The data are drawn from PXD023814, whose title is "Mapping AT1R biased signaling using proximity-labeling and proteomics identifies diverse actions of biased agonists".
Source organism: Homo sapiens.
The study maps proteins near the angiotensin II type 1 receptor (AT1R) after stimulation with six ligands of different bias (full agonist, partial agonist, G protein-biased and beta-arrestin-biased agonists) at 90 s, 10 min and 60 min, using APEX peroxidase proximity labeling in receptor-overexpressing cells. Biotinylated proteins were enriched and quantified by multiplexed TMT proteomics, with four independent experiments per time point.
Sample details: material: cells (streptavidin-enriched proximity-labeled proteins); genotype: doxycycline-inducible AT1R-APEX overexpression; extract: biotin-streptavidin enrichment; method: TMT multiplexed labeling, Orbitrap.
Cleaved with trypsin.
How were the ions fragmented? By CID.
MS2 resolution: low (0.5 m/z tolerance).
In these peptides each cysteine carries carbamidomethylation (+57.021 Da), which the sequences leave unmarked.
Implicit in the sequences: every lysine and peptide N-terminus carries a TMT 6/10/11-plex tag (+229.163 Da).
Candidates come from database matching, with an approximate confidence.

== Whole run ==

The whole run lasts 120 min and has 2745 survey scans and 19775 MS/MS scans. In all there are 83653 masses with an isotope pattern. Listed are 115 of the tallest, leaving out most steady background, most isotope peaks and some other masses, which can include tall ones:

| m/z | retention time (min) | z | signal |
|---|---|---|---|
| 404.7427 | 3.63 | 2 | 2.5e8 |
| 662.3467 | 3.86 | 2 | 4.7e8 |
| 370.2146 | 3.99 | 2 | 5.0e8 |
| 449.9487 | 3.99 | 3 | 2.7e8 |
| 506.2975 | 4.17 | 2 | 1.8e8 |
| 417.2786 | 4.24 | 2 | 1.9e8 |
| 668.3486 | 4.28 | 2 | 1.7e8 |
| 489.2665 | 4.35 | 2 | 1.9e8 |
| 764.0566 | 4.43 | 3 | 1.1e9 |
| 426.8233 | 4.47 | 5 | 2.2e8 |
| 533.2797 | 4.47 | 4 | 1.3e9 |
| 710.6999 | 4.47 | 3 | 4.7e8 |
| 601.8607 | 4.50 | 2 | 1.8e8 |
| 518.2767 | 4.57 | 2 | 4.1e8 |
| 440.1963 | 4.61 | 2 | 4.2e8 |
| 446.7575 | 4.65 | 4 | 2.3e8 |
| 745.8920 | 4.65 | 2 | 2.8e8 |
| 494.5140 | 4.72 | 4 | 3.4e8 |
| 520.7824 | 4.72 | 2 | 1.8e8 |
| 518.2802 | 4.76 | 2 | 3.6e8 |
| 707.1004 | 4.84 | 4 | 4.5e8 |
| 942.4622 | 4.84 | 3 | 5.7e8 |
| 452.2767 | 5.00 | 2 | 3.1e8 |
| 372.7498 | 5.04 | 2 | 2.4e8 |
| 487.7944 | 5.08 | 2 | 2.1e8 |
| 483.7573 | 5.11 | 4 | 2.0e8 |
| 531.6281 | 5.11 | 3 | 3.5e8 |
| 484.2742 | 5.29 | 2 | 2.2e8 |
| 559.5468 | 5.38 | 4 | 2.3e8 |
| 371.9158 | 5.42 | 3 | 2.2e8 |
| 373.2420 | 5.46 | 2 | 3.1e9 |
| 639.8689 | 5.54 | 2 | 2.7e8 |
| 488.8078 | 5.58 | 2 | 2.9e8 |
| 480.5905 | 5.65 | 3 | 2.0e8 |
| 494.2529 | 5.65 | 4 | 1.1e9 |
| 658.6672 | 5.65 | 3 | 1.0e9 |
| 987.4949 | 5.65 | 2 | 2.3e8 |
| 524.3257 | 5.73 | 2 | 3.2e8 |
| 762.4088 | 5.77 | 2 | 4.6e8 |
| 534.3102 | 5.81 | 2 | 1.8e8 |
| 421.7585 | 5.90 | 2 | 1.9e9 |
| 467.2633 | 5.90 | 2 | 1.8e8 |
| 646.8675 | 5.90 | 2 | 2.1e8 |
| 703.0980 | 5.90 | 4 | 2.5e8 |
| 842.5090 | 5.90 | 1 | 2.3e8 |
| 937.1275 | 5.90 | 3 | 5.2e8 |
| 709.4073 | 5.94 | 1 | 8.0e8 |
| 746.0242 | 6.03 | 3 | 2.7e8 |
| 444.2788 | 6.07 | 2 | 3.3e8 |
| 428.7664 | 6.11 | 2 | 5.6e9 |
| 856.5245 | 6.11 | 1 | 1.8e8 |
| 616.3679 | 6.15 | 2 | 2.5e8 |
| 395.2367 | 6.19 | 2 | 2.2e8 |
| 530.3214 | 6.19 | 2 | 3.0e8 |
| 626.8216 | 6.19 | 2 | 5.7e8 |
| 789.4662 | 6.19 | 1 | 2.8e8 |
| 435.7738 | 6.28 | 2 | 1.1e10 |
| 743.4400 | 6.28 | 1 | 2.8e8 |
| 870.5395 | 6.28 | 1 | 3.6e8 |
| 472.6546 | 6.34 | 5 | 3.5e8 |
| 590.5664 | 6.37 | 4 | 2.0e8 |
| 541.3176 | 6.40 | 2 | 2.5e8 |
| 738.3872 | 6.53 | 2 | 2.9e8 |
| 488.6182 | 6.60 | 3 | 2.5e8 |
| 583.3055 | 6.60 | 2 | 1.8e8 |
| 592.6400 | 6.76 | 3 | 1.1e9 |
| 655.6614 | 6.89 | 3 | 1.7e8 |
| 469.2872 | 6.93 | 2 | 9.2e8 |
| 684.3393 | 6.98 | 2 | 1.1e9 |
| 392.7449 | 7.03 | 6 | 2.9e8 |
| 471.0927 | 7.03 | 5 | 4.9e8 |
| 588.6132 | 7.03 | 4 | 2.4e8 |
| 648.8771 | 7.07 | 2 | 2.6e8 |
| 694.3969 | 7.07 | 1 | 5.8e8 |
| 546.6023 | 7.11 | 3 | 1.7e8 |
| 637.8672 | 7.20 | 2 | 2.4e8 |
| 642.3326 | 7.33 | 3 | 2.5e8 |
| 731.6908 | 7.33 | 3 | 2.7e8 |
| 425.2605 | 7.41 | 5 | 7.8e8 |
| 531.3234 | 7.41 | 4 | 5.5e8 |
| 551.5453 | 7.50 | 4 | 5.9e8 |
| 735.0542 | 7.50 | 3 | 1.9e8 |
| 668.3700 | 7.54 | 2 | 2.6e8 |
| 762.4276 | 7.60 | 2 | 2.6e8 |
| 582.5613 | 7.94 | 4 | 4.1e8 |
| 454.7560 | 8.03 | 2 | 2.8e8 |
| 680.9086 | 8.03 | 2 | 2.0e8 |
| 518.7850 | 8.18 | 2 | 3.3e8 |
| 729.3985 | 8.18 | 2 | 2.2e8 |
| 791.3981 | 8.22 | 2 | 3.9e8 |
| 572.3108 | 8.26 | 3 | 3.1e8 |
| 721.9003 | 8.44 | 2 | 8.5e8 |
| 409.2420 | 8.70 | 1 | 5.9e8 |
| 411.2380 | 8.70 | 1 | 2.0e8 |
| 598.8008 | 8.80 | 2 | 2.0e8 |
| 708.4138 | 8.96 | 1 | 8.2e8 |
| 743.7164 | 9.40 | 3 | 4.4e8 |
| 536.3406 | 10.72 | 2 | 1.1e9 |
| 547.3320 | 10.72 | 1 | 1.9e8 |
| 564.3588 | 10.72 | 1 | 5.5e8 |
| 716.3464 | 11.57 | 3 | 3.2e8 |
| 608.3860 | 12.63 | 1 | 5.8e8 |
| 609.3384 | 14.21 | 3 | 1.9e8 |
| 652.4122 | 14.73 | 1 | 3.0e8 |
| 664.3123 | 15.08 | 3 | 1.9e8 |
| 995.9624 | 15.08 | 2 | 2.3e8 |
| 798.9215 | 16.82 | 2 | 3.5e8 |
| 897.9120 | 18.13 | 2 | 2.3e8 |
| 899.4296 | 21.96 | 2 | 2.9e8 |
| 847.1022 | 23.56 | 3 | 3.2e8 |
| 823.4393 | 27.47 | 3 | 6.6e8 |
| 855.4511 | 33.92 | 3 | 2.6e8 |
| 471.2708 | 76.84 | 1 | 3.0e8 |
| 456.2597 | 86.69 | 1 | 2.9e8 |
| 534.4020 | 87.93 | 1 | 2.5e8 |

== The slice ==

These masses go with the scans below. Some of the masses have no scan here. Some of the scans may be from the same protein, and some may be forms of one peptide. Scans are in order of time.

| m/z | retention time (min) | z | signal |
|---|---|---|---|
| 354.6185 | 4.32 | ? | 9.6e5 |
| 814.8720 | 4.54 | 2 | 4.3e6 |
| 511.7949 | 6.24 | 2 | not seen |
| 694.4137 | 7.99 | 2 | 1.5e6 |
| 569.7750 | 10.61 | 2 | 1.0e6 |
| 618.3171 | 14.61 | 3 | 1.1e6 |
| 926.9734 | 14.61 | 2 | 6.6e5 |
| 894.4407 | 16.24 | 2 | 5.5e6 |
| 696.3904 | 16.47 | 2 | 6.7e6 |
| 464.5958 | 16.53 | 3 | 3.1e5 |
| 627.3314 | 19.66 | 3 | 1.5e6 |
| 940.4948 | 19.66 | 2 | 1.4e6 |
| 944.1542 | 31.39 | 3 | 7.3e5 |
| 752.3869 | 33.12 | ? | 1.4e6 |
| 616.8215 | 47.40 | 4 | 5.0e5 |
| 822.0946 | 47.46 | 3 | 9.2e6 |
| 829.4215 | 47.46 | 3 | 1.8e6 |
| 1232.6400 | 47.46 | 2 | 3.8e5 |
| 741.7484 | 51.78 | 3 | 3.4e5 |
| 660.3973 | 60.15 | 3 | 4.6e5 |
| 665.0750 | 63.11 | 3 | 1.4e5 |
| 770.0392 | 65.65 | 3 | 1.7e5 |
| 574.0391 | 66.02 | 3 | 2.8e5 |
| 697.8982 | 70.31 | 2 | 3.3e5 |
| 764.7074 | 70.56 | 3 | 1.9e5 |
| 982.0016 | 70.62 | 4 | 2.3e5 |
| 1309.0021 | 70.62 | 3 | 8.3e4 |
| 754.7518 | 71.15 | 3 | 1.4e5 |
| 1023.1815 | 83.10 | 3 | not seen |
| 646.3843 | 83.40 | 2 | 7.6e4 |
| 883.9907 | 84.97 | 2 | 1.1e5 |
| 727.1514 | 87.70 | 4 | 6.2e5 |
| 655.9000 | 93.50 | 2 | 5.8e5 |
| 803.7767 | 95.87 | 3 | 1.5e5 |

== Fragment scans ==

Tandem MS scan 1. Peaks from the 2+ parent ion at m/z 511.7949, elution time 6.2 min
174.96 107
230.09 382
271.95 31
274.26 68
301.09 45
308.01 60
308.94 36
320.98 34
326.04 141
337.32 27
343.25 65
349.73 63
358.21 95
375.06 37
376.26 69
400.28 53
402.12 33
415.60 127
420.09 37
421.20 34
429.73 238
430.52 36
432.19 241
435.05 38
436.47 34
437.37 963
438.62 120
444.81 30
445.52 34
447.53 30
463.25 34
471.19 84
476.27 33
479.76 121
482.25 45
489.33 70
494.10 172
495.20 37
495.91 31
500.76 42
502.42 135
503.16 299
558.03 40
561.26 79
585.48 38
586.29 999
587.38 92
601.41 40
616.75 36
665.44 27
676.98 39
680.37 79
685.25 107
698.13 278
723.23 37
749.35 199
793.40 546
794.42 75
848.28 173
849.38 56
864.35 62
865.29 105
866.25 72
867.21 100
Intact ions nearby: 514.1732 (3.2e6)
Proposed sequence: AVADYVR
Confidence: 98%
Next best: none in contention
Protein: Constitutive coactivator of PPAR-gamma-like protein 1 (FAM120A, Q9NZB2)
Identified fragments: y1+ (174.96), y2+ (274.26), y3+ (437.37), b1+ (301.09), b2+ (400.28), b3+ (471.19), b4+ (586.29), b5+ (749.35), b6+ (848.28), b4+ M+1 (587.38), b6+ M+1 (849.38)

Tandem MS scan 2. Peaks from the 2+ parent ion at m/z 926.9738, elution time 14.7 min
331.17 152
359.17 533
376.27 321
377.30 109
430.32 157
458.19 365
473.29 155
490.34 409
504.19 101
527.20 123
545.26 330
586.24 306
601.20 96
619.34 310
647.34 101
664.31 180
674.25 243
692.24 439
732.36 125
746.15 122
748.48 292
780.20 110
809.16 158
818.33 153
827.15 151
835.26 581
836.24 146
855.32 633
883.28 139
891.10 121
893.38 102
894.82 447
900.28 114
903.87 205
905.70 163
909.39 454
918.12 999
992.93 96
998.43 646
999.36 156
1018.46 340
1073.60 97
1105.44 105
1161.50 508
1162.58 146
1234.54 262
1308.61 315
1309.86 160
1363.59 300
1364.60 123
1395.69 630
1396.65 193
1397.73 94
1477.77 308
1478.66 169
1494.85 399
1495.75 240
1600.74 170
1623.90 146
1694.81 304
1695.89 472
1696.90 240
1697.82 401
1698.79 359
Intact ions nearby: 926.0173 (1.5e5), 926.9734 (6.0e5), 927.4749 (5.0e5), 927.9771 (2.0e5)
Proposed sequence: EVSFYYSEENK
Confidence: 99%
Next best: none in contention
Protein: Insulin-like growth factor 1 receptor (IGF1R, P08069)
Identified fragments: y1+ (376.27), y2+ (490.34), y3+ (619.34), y4+ (748.48), y5+ (835.26), y6+ (998.43), y7+ (1161.50), y8+ (1308.61), y9+ (1395.69), y10+ (1494.85), b1+ (359.17), b2+ (458.19), b3+ (545.26), b4+ (692.24), b5+ (855.32), b6+ (1018.46), b7+ (1105.44), b8+ (1234.54), b9+ (1363.59), b10+ (1477.77), y2-NH3+ (473.29), y5-NH3+ (818.33), b3-H2O+ (527.20), b4-H2O+ (674.25), a1+ (331.17), a2+ (430.32), a4+ (664.31), precursor-H2O++ (918.12), y1+ M+1 (377.30), y5+ M+1 (836.24), y6+ M+1 (999.36), y7+ M+1 (1162.58), b9+ M+1 (1364.60), y9+ M+1 (1396.65), b10+ M+1 (1478.66), y10+ M+1 (1495.75)

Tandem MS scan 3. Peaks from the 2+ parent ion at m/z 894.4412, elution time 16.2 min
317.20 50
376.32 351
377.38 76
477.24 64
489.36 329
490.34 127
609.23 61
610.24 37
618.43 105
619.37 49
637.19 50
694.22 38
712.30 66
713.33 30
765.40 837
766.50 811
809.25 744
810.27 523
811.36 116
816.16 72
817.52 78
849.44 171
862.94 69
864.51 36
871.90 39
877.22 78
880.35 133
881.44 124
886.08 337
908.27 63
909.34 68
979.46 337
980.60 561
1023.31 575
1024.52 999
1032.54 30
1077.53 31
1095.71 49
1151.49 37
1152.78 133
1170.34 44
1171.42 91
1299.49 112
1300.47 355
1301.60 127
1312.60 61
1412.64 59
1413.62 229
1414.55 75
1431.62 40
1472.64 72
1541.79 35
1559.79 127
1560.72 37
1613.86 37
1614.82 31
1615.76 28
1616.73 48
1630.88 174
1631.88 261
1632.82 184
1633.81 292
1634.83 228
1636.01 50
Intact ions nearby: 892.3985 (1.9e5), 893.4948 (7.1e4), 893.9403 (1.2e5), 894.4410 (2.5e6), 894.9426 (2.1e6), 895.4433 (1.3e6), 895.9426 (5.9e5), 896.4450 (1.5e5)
Proposed sequence: no reliable match

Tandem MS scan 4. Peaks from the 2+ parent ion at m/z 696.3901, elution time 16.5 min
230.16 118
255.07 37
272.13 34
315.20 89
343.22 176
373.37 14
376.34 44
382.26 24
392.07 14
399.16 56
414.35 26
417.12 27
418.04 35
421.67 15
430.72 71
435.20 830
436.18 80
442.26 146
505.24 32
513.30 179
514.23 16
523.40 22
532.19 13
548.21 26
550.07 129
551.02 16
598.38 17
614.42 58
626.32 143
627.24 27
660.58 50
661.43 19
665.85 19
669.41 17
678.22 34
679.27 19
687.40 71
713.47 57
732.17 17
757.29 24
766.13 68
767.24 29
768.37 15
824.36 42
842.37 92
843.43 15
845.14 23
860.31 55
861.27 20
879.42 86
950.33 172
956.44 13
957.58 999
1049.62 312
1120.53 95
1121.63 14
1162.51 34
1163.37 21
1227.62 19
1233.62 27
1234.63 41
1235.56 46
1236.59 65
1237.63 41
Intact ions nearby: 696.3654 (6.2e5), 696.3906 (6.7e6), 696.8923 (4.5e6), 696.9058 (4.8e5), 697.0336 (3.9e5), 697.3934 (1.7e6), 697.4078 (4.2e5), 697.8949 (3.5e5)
Proposed sequence: IVAISEDYPR
Confidence: 99%
Next best: none in contention
Protein: Desmoglein-2 (DSG2, Q14126)
Identified fragments: y2+ (272.13), y3+ (435.20), y4+ (550.07), y7+ (879.42), y8+ (950.33), y9+ (1049.62), b1+ (343.22), b2+ (442.26), b3+ (513.30), b4+ (626.32), b5+ (713.47), b6+ (842.37), b7+ (957.58), b8+ (1120.53), y2-NH3+ (255.07), y3-H2O+ (417.12), y3-NH3+ (418.04), b6-H2O+ (824.36), a1+ (315.20), a2+ (414.35), precursor-H2O++ (687.40), y3+ M+1 (436.18), b3+ M+1 (514.23), y4+ M+1 (551.02), b4+ M+1 (627.24), b6+ M+1 (843.43), b8+ M+1 (1121.63)

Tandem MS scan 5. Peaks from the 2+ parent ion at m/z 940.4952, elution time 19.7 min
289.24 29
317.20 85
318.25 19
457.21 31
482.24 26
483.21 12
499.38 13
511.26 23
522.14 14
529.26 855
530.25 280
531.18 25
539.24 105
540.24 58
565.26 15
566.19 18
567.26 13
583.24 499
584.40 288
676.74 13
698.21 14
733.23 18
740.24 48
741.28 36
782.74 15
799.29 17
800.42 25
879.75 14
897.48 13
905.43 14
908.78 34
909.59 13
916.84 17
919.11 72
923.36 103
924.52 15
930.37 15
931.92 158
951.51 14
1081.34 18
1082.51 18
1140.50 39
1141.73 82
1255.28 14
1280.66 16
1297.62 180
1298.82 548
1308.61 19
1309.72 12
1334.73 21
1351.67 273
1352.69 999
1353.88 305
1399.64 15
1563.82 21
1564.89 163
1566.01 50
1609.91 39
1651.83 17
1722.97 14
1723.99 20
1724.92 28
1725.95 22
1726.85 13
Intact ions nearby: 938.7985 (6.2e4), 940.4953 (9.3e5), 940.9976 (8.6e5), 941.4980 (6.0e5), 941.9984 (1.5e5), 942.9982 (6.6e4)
Proposed sequence: SPDPNPIMTDTPIPR
Confidence: 99%
Next best: none in contention
Protein: Neogenin (NEO1, Q92859)
Identified fragments: y4+ (482.24), y5+ (583.24), y10+ (1140.50), y12+ (1351.67), y14+ (1563.82), b1+ (317.20), b3+ (529.26), b5+ (740.24), b10+ (1297.62), y12-NH3+ (1334.73), b3-H2O+ (511.26), a1+ (289.24), b3+ M+1 (530.25)

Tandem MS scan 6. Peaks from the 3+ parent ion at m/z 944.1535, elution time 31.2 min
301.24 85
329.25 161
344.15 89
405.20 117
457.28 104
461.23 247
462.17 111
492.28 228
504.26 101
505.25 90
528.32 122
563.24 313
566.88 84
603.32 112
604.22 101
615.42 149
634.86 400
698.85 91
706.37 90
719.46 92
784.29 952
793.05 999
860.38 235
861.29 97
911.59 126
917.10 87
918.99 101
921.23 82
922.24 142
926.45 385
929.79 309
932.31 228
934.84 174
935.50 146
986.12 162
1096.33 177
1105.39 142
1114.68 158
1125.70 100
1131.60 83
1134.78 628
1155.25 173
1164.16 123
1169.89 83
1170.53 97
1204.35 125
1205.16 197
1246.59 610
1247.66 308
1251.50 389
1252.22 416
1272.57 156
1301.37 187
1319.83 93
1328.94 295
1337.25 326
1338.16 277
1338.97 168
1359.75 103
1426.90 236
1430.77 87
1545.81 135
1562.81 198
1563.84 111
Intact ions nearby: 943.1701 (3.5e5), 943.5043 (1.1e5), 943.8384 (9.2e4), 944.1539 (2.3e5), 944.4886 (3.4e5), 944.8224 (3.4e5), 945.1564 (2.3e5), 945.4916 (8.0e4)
Proposed sequence: VYAPASTLVDQPYANEGTVVVTER + a sodium ion in place of a proton (+21.982 Da) (site open)
Confidence: 40%
Next best: none in contention
Protein: Desmoglein-2 (DSG2, Q14126), if the peptide is right
Identified fragments: y3+ (405.20), y4+ (504.26), y5+ (603.32), y8+ (860.38), y12+ (1359.75), y14++ (793.05), y21++ (1134.78), y22++ (1170.53), y23++ (1251.50), b1+ (329.25), b2+ (492.28), b3+ (563.24), b9+ (1131.60), b10+ (1246.59), b16++ (986.12), b19++ (1114.68), b20++ (1164.16), b23++ (1328.94), b20-H2O++ (1155.25), b23-H2O++ (1319.83), a1+ (301.24), y10+ or y21-H2O++ (1125.70), y8+ M+1 (861.29), b10+ M+1 (1247.66)

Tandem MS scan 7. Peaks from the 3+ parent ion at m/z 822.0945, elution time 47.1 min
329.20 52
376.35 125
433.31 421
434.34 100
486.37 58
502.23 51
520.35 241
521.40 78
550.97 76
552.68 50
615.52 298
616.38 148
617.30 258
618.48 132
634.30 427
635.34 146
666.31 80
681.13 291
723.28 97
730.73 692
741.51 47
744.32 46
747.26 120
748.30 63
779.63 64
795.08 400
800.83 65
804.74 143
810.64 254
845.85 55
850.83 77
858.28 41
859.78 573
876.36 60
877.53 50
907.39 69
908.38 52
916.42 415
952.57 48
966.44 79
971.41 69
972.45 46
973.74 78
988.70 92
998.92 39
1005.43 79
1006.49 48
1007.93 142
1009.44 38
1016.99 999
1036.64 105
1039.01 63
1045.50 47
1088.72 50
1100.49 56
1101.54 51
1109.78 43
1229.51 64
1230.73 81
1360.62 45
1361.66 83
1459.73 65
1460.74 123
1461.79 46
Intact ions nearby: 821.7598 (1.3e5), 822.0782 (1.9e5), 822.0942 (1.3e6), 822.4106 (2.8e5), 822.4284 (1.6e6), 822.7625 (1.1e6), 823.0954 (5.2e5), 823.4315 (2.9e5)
Proposed sequence: VAGTGEGGLEEMVEELNSGK
Confidence: 99%
Next best: none in contention
Protein: Drebrin-like protein (DBNL, Q9UJU6)
Identified fragments: y1+ (376.35), y2+ (433.31), y3+ (520.35), y4+ (634.30), y6+ (876.36), y7+ (1005.43), b1+ (329.20), b6+ (744.32), b9+ (971.41), b10+ (1100.49), b10++ (550.97), b11+ (1229.51), b12+ (1360.62), b12++ (681.13), b13+ (1459.73), b13++ (730.73), b14++ (795.08), b15++ (859.78), b16++ (916.42), b18++ (1016.99), y4-NH3+ (617.30), b11++ or b5+ (615.52), y11++ or y5+ (747.26), b18-H2O++ or b18-NH3++ (1007.93), y2+ M+1 (434.34), y3+ M+1 (521.40), y4-NH3+ M+1 (618.48), y4+ M+1 (635.34), b9+ M+1 (972.45), y7+ M+1 (1006.49)

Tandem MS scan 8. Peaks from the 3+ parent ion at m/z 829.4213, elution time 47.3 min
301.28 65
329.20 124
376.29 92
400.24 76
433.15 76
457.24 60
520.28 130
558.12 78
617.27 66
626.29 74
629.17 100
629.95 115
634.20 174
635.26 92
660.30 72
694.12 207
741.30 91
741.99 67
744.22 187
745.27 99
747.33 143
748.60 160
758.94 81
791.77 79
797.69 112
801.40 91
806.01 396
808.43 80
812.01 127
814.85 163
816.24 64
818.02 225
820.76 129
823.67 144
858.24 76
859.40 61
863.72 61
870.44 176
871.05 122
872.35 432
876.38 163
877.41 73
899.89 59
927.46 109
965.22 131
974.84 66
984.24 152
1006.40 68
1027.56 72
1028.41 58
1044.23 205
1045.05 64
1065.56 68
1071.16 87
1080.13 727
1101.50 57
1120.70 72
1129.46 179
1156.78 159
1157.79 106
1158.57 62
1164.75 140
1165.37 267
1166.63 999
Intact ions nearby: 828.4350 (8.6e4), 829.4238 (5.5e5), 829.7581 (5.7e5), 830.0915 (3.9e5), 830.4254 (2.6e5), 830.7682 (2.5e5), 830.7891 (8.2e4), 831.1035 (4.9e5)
Proposed sequence: not identified

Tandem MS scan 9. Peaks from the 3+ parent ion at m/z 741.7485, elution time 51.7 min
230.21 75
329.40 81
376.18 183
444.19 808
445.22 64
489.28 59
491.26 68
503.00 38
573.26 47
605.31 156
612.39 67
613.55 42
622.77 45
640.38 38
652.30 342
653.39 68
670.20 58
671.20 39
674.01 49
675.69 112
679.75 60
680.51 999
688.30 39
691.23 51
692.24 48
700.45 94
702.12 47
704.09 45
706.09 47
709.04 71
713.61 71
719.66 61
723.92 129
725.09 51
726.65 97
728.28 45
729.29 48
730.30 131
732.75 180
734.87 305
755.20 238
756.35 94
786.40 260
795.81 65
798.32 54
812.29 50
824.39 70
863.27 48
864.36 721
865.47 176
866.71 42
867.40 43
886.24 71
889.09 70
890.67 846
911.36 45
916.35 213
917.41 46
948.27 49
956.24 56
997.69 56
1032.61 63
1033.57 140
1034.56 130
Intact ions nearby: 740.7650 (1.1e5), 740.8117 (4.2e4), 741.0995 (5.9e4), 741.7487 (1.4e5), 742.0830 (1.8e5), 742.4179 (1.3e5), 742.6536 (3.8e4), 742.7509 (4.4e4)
Proposed sequence: VDPVDGVVLVDPDYLK, carrying a sodium ion in place of a proton (+21.982 Da) at an undetermined site
Confidence: 90%
Next best: none in contention
Protein: Beta-arrestin-2 (ARRB2, P32121)
Identified fragments: y1+ (376.18), y2+ (489.28), y3+ (652.30), y5+ (864.36), y11++ (734.87), y14++ (890.67), b2+ (444.19), b4+ (640.38), b5+ (755.20), b6+ (812.29), b7+ (911.36), b11++ (680.51), b13++ (786.40), b2+ M+1 (445.22), y3+ M+1 (653.39), b5+ M+1 (756.35), y5+ M+1 (865.47)

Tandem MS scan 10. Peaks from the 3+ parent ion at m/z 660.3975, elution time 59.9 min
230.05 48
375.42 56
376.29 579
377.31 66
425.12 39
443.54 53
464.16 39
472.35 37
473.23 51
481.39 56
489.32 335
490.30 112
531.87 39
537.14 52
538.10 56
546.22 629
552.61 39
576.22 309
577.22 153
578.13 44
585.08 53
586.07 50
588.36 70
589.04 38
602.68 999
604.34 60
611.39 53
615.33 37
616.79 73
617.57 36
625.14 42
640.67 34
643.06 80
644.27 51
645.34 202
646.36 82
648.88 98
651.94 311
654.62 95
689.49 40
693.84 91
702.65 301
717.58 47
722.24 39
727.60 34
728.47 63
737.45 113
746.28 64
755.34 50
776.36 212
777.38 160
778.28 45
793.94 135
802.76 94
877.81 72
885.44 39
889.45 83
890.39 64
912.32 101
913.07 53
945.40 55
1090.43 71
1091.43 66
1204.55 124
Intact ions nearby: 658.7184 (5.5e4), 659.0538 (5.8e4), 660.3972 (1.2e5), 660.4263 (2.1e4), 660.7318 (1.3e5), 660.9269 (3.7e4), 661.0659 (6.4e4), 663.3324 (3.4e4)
Proposed sequence: MRPSFLEIISSIK
Confidence: 99%
Next best: none in contention
Protein: Insulin-like growth factor 1 receptor (IGF1R, P08069)
Identified fragments: y1+ (376.29), y2+ (489.32), y3+ (576.22), y5+ (776.36), y6+ (889.45), b6++ (481.39), b7+ (1090.43), b7++ (546.22), b8++ (602.68), b10++ (702.65), b12++ (802.76), y4-H2O+ (645.34), b10-NH3++ or b10-H2O++ (693.84), b12-NH3++ or b12-H2O++ (793.94), precursor-H2O+++ (654.62), y1+ M+1 (377.31), y2+ M+1 (490.30), y3+ M+1 (577.22), y4-H2O+ M+1 (646.36)

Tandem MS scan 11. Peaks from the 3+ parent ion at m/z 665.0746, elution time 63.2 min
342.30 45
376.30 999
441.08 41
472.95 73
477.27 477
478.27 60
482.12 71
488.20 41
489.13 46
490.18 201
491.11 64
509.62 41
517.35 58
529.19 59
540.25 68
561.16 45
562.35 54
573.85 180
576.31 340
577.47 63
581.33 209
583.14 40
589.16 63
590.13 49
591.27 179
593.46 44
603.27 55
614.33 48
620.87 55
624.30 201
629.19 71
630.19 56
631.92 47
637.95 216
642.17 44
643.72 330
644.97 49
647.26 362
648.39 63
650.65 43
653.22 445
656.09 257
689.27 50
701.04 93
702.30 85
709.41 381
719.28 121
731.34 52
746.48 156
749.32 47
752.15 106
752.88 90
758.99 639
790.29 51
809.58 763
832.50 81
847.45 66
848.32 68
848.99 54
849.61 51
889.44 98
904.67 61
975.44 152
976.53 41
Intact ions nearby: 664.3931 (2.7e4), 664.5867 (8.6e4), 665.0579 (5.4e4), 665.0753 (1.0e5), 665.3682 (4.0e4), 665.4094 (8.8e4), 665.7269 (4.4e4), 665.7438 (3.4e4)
Proposed sequence: GLVSGFVSGITGIVTK
Confidence: 99%
Next best: none in contention
Protein: Intermembrane lipid transfer protein VPS13A (VPS13A, Q96RL7)
Identified fragments: y1+ (376.30), y2+ (477.27), y3+ (576.31), y5+ (746.48), y6+ (847.45), b6+ (790.29), b7+ (889.44), b10++ (573.85), b11++ (624.30), b12++ (653.22), b13++ (709.41), b14++ (758.99), b15++ (809.58), y2+ M+1 (478.27), y3+ M+1 (577.47)

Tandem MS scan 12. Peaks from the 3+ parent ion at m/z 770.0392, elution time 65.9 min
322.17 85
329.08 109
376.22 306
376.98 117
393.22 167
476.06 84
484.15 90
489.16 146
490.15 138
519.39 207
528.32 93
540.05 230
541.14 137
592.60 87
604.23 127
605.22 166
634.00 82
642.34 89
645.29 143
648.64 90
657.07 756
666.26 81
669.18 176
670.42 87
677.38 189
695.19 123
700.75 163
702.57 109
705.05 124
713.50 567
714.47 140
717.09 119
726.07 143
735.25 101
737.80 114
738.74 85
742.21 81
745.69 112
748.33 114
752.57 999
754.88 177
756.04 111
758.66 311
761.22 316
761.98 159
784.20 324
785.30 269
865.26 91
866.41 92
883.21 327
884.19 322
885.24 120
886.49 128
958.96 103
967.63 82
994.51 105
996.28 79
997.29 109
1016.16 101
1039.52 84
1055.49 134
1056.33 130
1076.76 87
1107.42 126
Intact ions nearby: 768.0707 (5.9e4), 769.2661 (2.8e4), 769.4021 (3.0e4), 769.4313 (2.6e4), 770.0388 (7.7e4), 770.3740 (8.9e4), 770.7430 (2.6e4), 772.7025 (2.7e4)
Proposed sequence: VYFDETAQEIVDEFAM(ox)R
Confidence: 99%
Next best: none in contention
Protein: Protein unc-13 homolog B (UNC13B, O14795)
Identified fragments: y2+ (322.17), y3+ (393.22), y4+ (540.05), y5+ (669.18), y6+ (784.20), y7+ (883.21), y8+ (996.28), b1+ (329.08), b7+ (1055.49), b9++ (657.07), y12++ or b10++ (713.50), y7-H2O+ or b5-H2O+ (865.26)

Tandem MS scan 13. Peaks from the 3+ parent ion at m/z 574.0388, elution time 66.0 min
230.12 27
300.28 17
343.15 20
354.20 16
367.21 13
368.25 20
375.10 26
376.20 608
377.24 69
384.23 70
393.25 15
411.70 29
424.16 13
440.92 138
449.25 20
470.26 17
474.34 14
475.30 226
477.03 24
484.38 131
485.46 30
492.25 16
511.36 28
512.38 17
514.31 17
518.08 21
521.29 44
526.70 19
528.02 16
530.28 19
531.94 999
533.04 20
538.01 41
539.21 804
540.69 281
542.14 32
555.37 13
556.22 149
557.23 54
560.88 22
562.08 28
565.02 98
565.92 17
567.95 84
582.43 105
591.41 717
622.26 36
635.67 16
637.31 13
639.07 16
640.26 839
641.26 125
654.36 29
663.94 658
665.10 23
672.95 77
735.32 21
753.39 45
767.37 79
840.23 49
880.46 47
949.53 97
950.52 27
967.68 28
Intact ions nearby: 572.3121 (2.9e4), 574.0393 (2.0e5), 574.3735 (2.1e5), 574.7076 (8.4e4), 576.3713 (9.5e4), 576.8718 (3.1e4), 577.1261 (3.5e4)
Proposed sequence: IPTIILSITYK
Confidence: 99%
Next best: none in contention
Protein: Ankyrin repeat and SAM domain-containing protein 1A (ANKS1A, Q92625)
Identified fragments: y1+ (376.20), y2+ (539.21), y3+ (640.26), y4+ (753.39), b4+ (654.36), b5+ (767.37), b5++ (384.23), b6+ (880.46), b6++ (440.92), b7+ (967.68), b7++ (484.38), b8++ (540.69), b9++ (591.41), b10++ (672.95), y2-H2O+ (521.29), y3-H2O+ (622.26), y4-H2O+ (735.32), y5-H2O++ (411.70), b5-H2O++ (375.10), b7-H2O+ (949.53), b7-H2O++ (475.30), b8-H2O++ (531.94), b9-H2O++ (582.43), b10-H2O++ (663.94), precursor-H2O+++ (567.95), y3+ M+1 (641.26), b7-H2O+ M+1 (950.52)

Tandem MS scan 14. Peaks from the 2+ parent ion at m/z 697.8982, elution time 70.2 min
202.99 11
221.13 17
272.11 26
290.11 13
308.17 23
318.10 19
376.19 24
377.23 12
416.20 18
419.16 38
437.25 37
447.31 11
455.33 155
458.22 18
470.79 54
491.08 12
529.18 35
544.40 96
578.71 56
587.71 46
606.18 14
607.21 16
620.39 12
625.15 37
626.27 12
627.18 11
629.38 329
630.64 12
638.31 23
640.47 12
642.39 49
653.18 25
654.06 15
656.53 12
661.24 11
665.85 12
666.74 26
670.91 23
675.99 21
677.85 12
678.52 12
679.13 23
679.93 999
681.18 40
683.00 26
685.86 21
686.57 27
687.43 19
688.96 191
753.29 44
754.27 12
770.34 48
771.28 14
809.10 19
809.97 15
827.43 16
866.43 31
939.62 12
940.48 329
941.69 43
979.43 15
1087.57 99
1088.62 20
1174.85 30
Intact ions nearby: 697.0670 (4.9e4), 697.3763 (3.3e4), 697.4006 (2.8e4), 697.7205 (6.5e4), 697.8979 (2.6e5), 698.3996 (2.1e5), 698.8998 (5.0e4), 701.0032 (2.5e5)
Proposed sequence: WLLQGIFSTT
Confidence: 99%
Next best: none in contention
Protein: Large neutral amino acids transporter small subunit 1 (SLC7A5, Q01650)
Identified fragments: y3+ (308.17), y4+ (455.33), y6+ (625.15), y8+ (866.43), b2+ (529.18), b3+ (642.39), b4+ (770.34), b6+ (940.48), b7+ (1087.57), b8+ (1174.85), y4-H2O+ (437.25), precursor-H2O++ (688.96), y6+ M+1 (626.27), b4+ M+1 (771.28), b7+ M+1 (1088.62)

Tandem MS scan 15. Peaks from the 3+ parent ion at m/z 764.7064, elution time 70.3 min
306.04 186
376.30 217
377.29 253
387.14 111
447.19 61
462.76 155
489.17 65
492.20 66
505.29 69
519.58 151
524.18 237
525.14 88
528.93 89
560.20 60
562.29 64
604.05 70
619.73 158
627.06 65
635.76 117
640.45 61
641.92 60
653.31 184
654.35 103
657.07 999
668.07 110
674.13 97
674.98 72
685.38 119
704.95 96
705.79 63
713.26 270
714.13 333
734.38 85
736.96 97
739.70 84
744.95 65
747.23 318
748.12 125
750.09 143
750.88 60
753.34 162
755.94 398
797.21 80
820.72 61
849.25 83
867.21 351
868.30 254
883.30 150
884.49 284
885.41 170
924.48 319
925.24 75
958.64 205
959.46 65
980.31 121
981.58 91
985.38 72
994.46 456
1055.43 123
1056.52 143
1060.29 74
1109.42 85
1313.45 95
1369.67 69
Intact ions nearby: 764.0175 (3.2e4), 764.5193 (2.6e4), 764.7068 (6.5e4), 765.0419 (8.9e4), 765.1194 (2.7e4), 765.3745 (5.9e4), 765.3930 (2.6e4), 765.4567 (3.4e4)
Compared with scan 12, the neutral mass is about 16.00 Da lighter. Recurring here: that scan's b7+ and b9++. Moved by the same mass: that scan's y2+ to 306.04, y3+ to 377.29, y4+ to 524.18, y5+ to 653.31, y7+ to 867.21.
Proposed sequence: VYFDETAQEIVDEFAMR
Confidence: 99%
Next best: none in contention
Protein: Protein unc-13 homolog B (UNC13B, O14795)
Identified fragments: y2+ (306.04), y3+ (377.29), y4+ (524.18), y5+ (653.31), y7+ (867.21), y8+ (980.31), y9+ (1109.42), y10++ (619.73), b2+ (492.20), b5+ (883.30), b7+ (1055.43), b9++ (657.07), b10++ (713.26), b12++ (820.72), b14++ (958.64), b15++ (994.46), y7-H2O+ (849.25), y4+ M+1 (525.14), y5+ M+1 (654.35)

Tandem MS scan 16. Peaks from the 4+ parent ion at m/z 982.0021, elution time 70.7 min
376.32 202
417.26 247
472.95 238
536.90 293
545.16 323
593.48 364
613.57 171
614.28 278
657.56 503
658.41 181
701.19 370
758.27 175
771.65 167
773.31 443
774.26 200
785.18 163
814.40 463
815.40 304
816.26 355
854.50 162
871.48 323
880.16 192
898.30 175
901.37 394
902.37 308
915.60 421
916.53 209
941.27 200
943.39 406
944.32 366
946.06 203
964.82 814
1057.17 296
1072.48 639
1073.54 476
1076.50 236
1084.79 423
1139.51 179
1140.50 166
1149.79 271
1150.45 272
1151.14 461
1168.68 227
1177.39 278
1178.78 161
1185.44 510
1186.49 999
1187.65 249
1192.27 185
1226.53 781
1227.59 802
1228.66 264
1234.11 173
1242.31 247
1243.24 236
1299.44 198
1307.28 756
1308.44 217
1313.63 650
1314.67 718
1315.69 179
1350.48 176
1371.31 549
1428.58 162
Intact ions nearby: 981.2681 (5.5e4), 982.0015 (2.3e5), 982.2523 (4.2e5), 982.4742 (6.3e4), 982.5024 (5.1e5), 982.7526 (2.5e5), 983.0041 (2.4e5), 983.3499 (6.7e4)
Proposed sequence: TLQELEELQNDSEAIDQLALESPEVQDLQLER
Confidence: 90%
Next best: none in contention
Protein: Vacuolar protein sorting-associated protein 37C (VPS37C, A5D8V6)
Identified fragments: y3+ (417.26), y4+ (545.16), y6+ (773.31), y7+ (901.37), y10+ (1226.53), y21++ (1192.27), b4+ (701.19), b5+ (814.40), b6+ (943.39), b7+ (1072.48), b18++ (1150.45), b20++ (1242.31), b22++ (1350.48), y20-H2O++ (1139.51), b19++ or b8+ (1185.44), b9+ or y11+ (1313.63), y6+ M+1 (774.26), b5+ M+1 (815.40), b7+ M+1 (1073.54)

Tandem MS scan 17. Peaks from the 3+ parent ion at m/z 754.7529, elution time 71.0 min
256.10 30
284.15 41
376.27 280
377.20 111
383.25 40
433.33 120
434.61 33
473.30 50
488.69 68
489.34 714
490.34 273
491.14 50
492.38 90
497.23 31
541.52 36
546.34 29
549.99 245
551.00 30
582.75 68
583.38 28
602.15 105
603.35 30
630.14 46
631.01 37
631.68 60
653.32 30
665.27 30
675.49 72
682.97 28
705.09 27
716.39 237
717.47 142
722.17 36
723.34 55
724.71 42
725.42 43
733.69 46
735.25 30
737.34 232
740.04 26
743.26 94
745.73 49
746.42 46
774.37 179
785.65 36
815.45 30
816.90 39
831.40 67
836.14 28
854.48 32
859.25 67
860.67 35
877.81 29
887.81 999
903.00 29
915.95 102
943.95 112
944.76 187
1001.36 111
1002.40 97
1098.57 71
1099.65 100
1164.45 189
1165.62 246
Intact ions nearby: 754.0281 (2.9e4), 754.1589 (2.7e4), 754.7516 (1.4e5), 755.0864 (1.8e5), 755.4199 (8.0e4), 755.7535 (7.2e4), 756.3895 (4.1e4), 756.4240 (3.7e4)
Proposed sequence: YICTSFYPWVNILK
Confidence: 99%
Next best: none in contention
Protein: Tyrosine-protein phosphatase non-receptor type 3 (PTPN3, P26045)
Identified fragments: y1+ (376.27), y2+ (489.34), y3+ (602.15), y4+ (716.39), y5+ (815.45), y7+ (1098.57), y7++ (549.99), y9++ (705.09), b5+ (854.48), b7+ (1164.45), b7++ (582.75), b10++ (774.37), b12++ (887.81), b13++ (943.95), b6+ or y6+ (1001.36), y2+ M+1 (490.34), y4+ M+1 (717.47)

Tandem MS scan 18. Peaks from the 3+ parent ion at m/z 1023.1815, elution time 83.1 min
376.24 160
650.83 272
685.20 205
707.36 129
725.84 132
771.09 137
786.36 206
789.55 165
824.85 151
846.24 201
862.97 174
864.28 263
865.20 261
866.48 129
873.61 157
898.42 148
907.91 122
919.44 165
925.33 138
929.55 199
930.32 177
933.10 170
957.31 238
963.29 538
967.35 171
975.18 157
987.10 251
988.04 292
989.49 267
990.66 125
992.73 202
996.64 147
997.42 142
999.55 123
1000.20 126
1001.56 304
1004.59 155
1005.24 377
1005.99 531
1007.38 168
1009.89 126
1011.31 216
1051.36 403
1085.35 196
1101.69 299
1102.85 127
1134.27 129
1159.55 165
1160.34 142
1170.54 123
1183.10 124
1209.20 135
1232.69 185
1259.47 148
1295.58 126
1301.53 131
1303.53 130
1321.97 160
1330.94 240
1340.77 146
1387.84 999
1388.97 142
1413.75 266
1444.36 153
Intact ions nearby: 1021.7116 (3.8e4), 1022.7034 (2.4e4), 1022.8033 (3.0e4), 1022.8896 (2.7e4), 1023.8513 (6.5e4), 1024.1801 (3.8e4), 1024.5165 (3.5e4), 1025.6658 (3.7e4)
Proposed sequence: VINVDDDGNELGSGIMELTDTELILY
Confidence: 80%
Next best: none in contention
Protein: Fibroblast growth factor receptor substrate 2 (FRS2, Q8WU20), if the peptide is right
Identified fragments: y7+ (866.48), y8+ (967.35), y11+ (1340.77), b11+ (1413.75), b18++ (1051.36), b19++ (1101.69), b23++ (1330.94)

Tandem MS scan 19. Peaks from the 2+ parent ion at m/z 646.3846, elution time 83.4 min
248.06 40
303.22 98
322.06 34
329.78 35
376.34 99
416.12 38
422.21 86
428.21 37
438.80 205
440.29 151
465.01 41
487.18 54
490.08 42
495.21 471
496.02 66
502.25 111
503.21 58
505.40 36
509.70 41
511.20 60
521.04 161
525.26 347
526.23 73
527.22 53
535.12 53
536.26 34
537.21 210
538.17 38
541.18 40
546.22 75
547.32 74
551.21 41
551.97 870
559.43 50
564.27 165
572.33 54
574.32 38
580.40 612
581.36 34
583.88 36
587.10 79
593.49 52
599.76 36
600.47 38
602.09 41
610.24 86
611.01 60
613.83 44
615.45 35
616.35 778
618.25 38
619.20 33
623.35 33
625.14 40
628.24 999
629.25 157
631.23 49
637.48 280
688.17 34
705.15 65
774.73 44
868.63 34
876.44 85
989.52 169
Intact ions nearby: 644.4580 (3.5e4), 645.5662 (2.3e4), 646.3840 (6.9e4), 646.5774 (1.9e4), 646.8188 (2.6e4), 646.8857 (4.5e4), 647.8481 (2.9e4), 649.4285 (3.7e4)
Proposed sequence: FPIFAALLGN
Confidence: 60%
Next best: none in contention
Protein: Constitutive coactivator of PPAR-gamma-like protein 1 (FAM120A, Q9NZB2) (or a close relative), if the peptide is right
Identified fragments: y3+ (303.22), y4+ (416.12), y5+ (487.18), b6+ (876.44), b7+ (989.52), a3+ (559.43), precursor-H2O++ (637.48)

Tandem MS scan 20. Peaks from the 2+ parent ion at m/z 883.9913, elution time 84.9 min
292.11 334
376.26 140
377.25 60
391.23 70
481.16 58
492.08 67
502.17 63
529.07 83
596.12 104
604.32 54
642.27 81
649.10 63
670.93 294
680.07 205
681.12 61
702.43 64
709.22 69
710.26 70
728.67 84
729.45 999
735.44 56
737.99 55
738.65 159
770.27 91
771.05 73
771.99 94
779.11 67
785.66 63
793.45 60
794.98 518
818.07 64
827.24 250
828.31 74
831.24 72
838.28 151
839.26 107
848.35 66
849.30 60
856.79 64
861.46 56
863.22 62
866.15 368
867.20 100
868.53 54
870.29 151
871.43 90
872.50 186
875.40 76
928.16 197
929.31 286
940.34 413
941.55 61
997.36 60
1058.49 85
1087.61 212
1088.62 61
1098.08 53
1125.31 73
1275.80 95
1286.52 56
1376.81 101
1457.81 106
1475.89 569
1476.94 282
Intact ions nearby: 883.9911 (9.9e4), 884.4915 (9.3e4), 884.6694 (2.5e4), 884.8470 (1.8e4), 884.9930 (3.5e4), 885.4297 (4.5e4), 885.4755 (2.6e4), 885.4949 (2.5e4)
Relative to scan 14, the neutral mass is about 372.19 Da heavier. Recurring here: that scan's b2+, b3+, b4+ and b7+. Moved by the same mass: that scan's y3+ to 680.07 (y6+ here), y4+ to 827.24 (y7+ here), y6+ to 997.36 (y9+ here).
Proposed sequence: WLLQGIFSTTVLC
Confidence: 99%
Next best: none in contention
Protein: Large neutral amino acids transporter small subunit 1 (SLC7A5, Q01650)
Identified fragments: y2+ (292.11), y3+ (391.23), y4+ (492.08), y6+ (680.07), y7+ (827.24), y8+ (940.34), y9+ (997.36), y10+ (1125.31), b2+ (529.07), b3+ (642.27), b4+ (770.27), b7+ (1087.61), b9+ (1275.80), b10+ (1376.81), b11+ (1475.89), b11-H2O+ (1457.81), y6+ M+1 (681.12), y7+ M+1 (828.31), b7+ M+1 (1088.62), b11+ M+1 (1476.94)

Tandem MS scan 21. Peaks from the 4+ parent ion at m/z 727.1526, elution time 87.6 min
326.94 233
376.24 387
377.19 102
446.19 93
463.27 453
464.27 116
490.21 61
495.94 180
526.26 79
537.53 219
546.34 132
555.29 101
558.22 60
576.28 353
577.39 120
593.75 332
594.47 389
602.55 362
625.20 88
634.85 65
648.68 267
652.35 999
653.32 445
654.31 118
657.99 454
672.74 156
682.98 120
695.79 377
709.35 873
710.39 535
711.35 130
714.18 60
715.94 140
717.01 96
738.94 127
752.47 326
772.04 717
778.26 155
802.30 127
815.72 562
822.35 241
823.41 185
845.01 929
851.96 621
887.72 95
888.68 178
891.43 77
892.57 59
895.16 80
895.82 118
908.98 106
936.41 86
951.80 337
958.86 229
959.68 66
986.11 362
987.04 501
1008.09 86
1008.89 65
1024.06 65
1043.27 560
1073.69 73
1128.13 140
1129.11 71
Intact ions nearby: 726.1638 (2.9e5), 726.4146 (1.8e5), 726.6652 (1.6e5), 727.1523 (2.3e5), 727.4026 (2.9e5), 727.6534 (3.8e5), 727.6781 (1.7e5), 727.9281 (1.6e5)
Proposed sequence: FSSAVGLVTIVECCPVLLGPPLLGR + a sodium ion in place of a proton (+21.982 Da) (site open)
Confidence: 40%
Next best: none in contention
Protein: Monocarboxylate transporter 1 (SLC16A1, P53985), if the peptide is right
Identified fragments: y5+ (555.29), y6+ (652.35), y7+ (709.35), y8+ (822.35), y14++ (802.30), y17++ (958.86), y18++ (1008.09), b6+ (778.26), b7+ (891.43), b15++ (936.41), b16++ (986.11), b9-H2O+ (1073.69), b2-H2O+ or b7++ (446.19), y6+ M+1 (653.32)

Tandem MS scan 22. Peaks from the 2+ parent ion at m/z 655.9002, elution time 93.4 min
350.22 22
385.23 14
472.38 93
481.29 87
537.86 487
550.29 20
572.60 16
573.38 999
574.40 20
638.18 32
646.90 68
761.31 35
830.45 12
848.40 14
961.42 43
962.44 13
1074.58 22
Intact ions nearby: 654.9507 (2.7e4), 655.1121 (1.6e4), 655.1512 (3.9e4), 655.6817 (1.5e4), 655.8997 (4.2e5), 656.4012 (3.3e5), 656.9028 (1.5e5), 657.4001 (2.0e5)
Proposed sequence: SAFLLSILAF
Confidence: 90%
Next best: none in contention
Protein: Monocarboxylate transporter 1 (SLC16A1, P53985)
Identified fragments: y3+ (350.22), y5+ (550.29), b5+ (761.31), b6+ (848.40), b7+ (961.42), b8+ (1074.58), b6-H2O+ (830.45), precursor-H2O++ (646.90), b7+ M+1 (962.44)

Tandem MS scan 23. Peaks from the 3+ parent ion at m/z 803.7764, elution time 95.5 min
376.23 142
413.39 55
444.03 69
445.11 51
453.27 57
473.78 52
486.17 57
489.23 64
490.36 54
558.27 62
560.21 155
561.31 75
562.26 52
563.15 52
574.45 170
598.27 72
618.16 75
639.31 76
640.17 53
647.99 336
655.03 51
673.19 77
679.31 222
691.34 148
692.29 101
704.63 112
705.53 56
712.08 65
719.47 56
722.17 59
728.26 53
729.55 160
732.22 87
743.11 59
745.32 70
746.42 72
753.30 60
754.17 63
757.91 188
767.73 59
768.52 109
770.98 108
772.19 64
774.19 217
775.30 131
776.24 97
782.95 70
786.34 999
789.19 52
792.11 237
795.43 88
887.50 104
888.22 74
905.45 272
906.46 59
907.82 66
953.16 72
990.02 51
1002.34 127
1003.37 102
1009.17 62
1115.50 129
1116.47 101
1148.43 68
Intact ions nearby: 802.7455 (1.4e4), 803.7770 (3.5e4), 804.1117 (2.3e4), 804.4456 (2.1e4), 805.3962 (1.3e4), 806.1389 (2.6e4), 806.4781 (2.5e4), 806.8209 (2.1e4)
Proposed sequence: SVFQTINQFLDLTLFTHR
Confidence: 99%
Next best: none in contention
Protein: Monocarboxylate transporter 1 (SLC16A1, P53985)
Identified fragments: y4+ (560.21), y6+ (774.19), y7+ (887.50), y8+ (1002.34), y9+ (1115.50), y9++ (558.27), b3+ (563.15), b4+ (691.34), b5+ (792.11), b6+ (905.45), b8++ (574.45), b9++ (647.99), b10++ (704.63), y4+ M+1 (561.31), y6+ M+1 (775.30), b6+ M+1 (906.46), y8+ M+1 (1003.37), y9+ M+1 (1116.47)

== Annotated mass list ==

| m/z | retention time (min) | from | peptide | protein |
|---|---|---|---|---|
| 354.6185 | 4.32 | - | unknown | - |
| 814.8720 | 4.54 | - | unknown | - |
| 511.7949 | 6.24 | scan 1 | AVADYVR | FAM120A |
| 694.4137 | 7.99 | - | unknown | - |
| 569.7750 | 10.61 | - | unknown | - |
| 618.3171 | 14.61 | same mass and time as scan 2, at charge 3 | EVSFYYSEENK | IGF1R |
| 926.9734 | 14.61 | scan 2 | EVSFYYSEENK | IGF1R |
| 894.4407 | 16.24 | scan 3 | unknown | - |
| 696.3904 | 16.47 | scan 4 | IVAISEDYPR | DSG2 |
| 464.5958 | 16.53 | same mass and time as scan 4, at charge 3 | IVAISEDYPR | DSG2 |
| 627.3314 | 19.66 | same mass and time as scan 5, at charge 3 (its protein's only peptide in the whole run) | SPDPNPIMTDTPIPR | NEO1 (rests on one peptide) |
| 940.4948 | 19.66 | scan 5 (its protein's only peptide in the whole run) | SPDPNPIMTDTPIPR | NEO1 (rests on one peptide) |
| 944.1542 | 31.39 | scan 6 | VYAPASTLVDQPYANEGTVVVTER + a sodium ion in place of a proton (+21.982 Da) (site open) (only a guess) | DSG2, if the peptide is right |
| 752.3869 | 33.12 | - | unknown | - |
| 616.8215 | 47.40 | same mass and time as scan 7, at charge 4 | VAGTGEGGLEEMVEELNSGK | DBNL |
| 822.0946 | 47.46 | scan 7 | VAGTGEGGLEEMVEELNSGK | DBNL |
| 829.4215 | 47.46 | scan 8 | unknown | - |
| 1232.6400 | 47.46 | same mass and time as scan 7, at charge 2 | VAGTGEGGLEEMVEELNSGK | DBNL |
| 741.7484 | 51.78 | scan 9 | VDPVDGVVLVDPDYLK + a sodium ion in place of a proton (+21.982 Da) (site open) | ARRB2 |
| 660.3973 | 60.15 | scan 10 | MRPSFLEIISSIK | IGF1R |
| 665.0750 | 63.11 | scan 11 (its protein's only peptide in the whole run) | GLVSGFVSGITGIVTK | VPS13A (rests on one peptide) |
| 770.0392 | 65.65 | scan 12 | VYFDETAQEIVDEFAM(ox)R | UNC13B |
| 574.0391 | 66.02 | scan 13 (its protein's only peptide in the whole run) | IPTIILSITYK | ANKS1A (rests on one peptide) |
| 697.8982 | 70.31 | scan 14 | WLLQGIFSTT | SLC7A5 |
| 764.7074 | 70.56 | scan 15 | VYFDETAQEIVDEFAMR | UNC13B |
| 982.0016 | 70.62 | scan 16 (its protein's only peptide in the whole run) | TLQELEELQNDSEAIDQLALESPEVQDLQLER | VPS37C (rests on one peptide) |
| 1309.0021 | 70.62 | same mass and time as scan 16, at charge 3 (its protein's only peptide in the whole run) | TLQELEELQNDSEAIDQLALESPEVQDLQLER | VPS37C (rests on one peptide) |
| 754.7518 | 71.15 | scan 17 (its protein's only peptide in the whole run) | YICTSFYPWVNILK | PTPN3 (rests on one peptide) |
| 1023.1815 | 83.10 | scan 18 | VINVDDDGNELGSGIMELTDTELILY (uncertain) | FRS2, if the peptide is right |
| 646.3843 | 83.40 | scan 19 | FPIFAALLGN (uncertain) | FAM120A (or a close relative), if the peptide is right |
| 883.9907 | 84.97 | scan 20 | WLLQGIFSTTVLC | SLC7A5 |
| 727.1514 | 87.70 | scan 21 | FSSAVGLVTIVECCPVLLGPPLLGR with a sodium ion in place of a proton (+21.982 Da) (unlocalised) (only a guess) | SLC16A1, if the peptide is right |
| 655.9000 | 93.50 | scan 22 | SAFLLSILAF | SLC16A1 |
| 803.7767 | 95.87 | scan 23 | SVFQTINQFLDLTLFTHR | SLC16A1 |

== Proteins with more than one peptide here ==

- Scans 2 and 10: 2 peptides of Insulin-like growth factor 1 receptor (IGF1R, P08069). These scans cover residues 1255-1267 and 1276-1286 of its 1367 residues.
- Scans 14 and 20: 2 peptides of Large neutral amino acids transporter small subunit 1 (SLC7A5, Q01650). These scans cover residues 484-496 of its 507 residues.
- Scans 22 and 23: 2 peptides of Monocarboxylate transporter 1 (SLC16A1, P53985). These scans cover residues 244-261 and 298-307 of its 500 residues. Scan 21 may belong here too.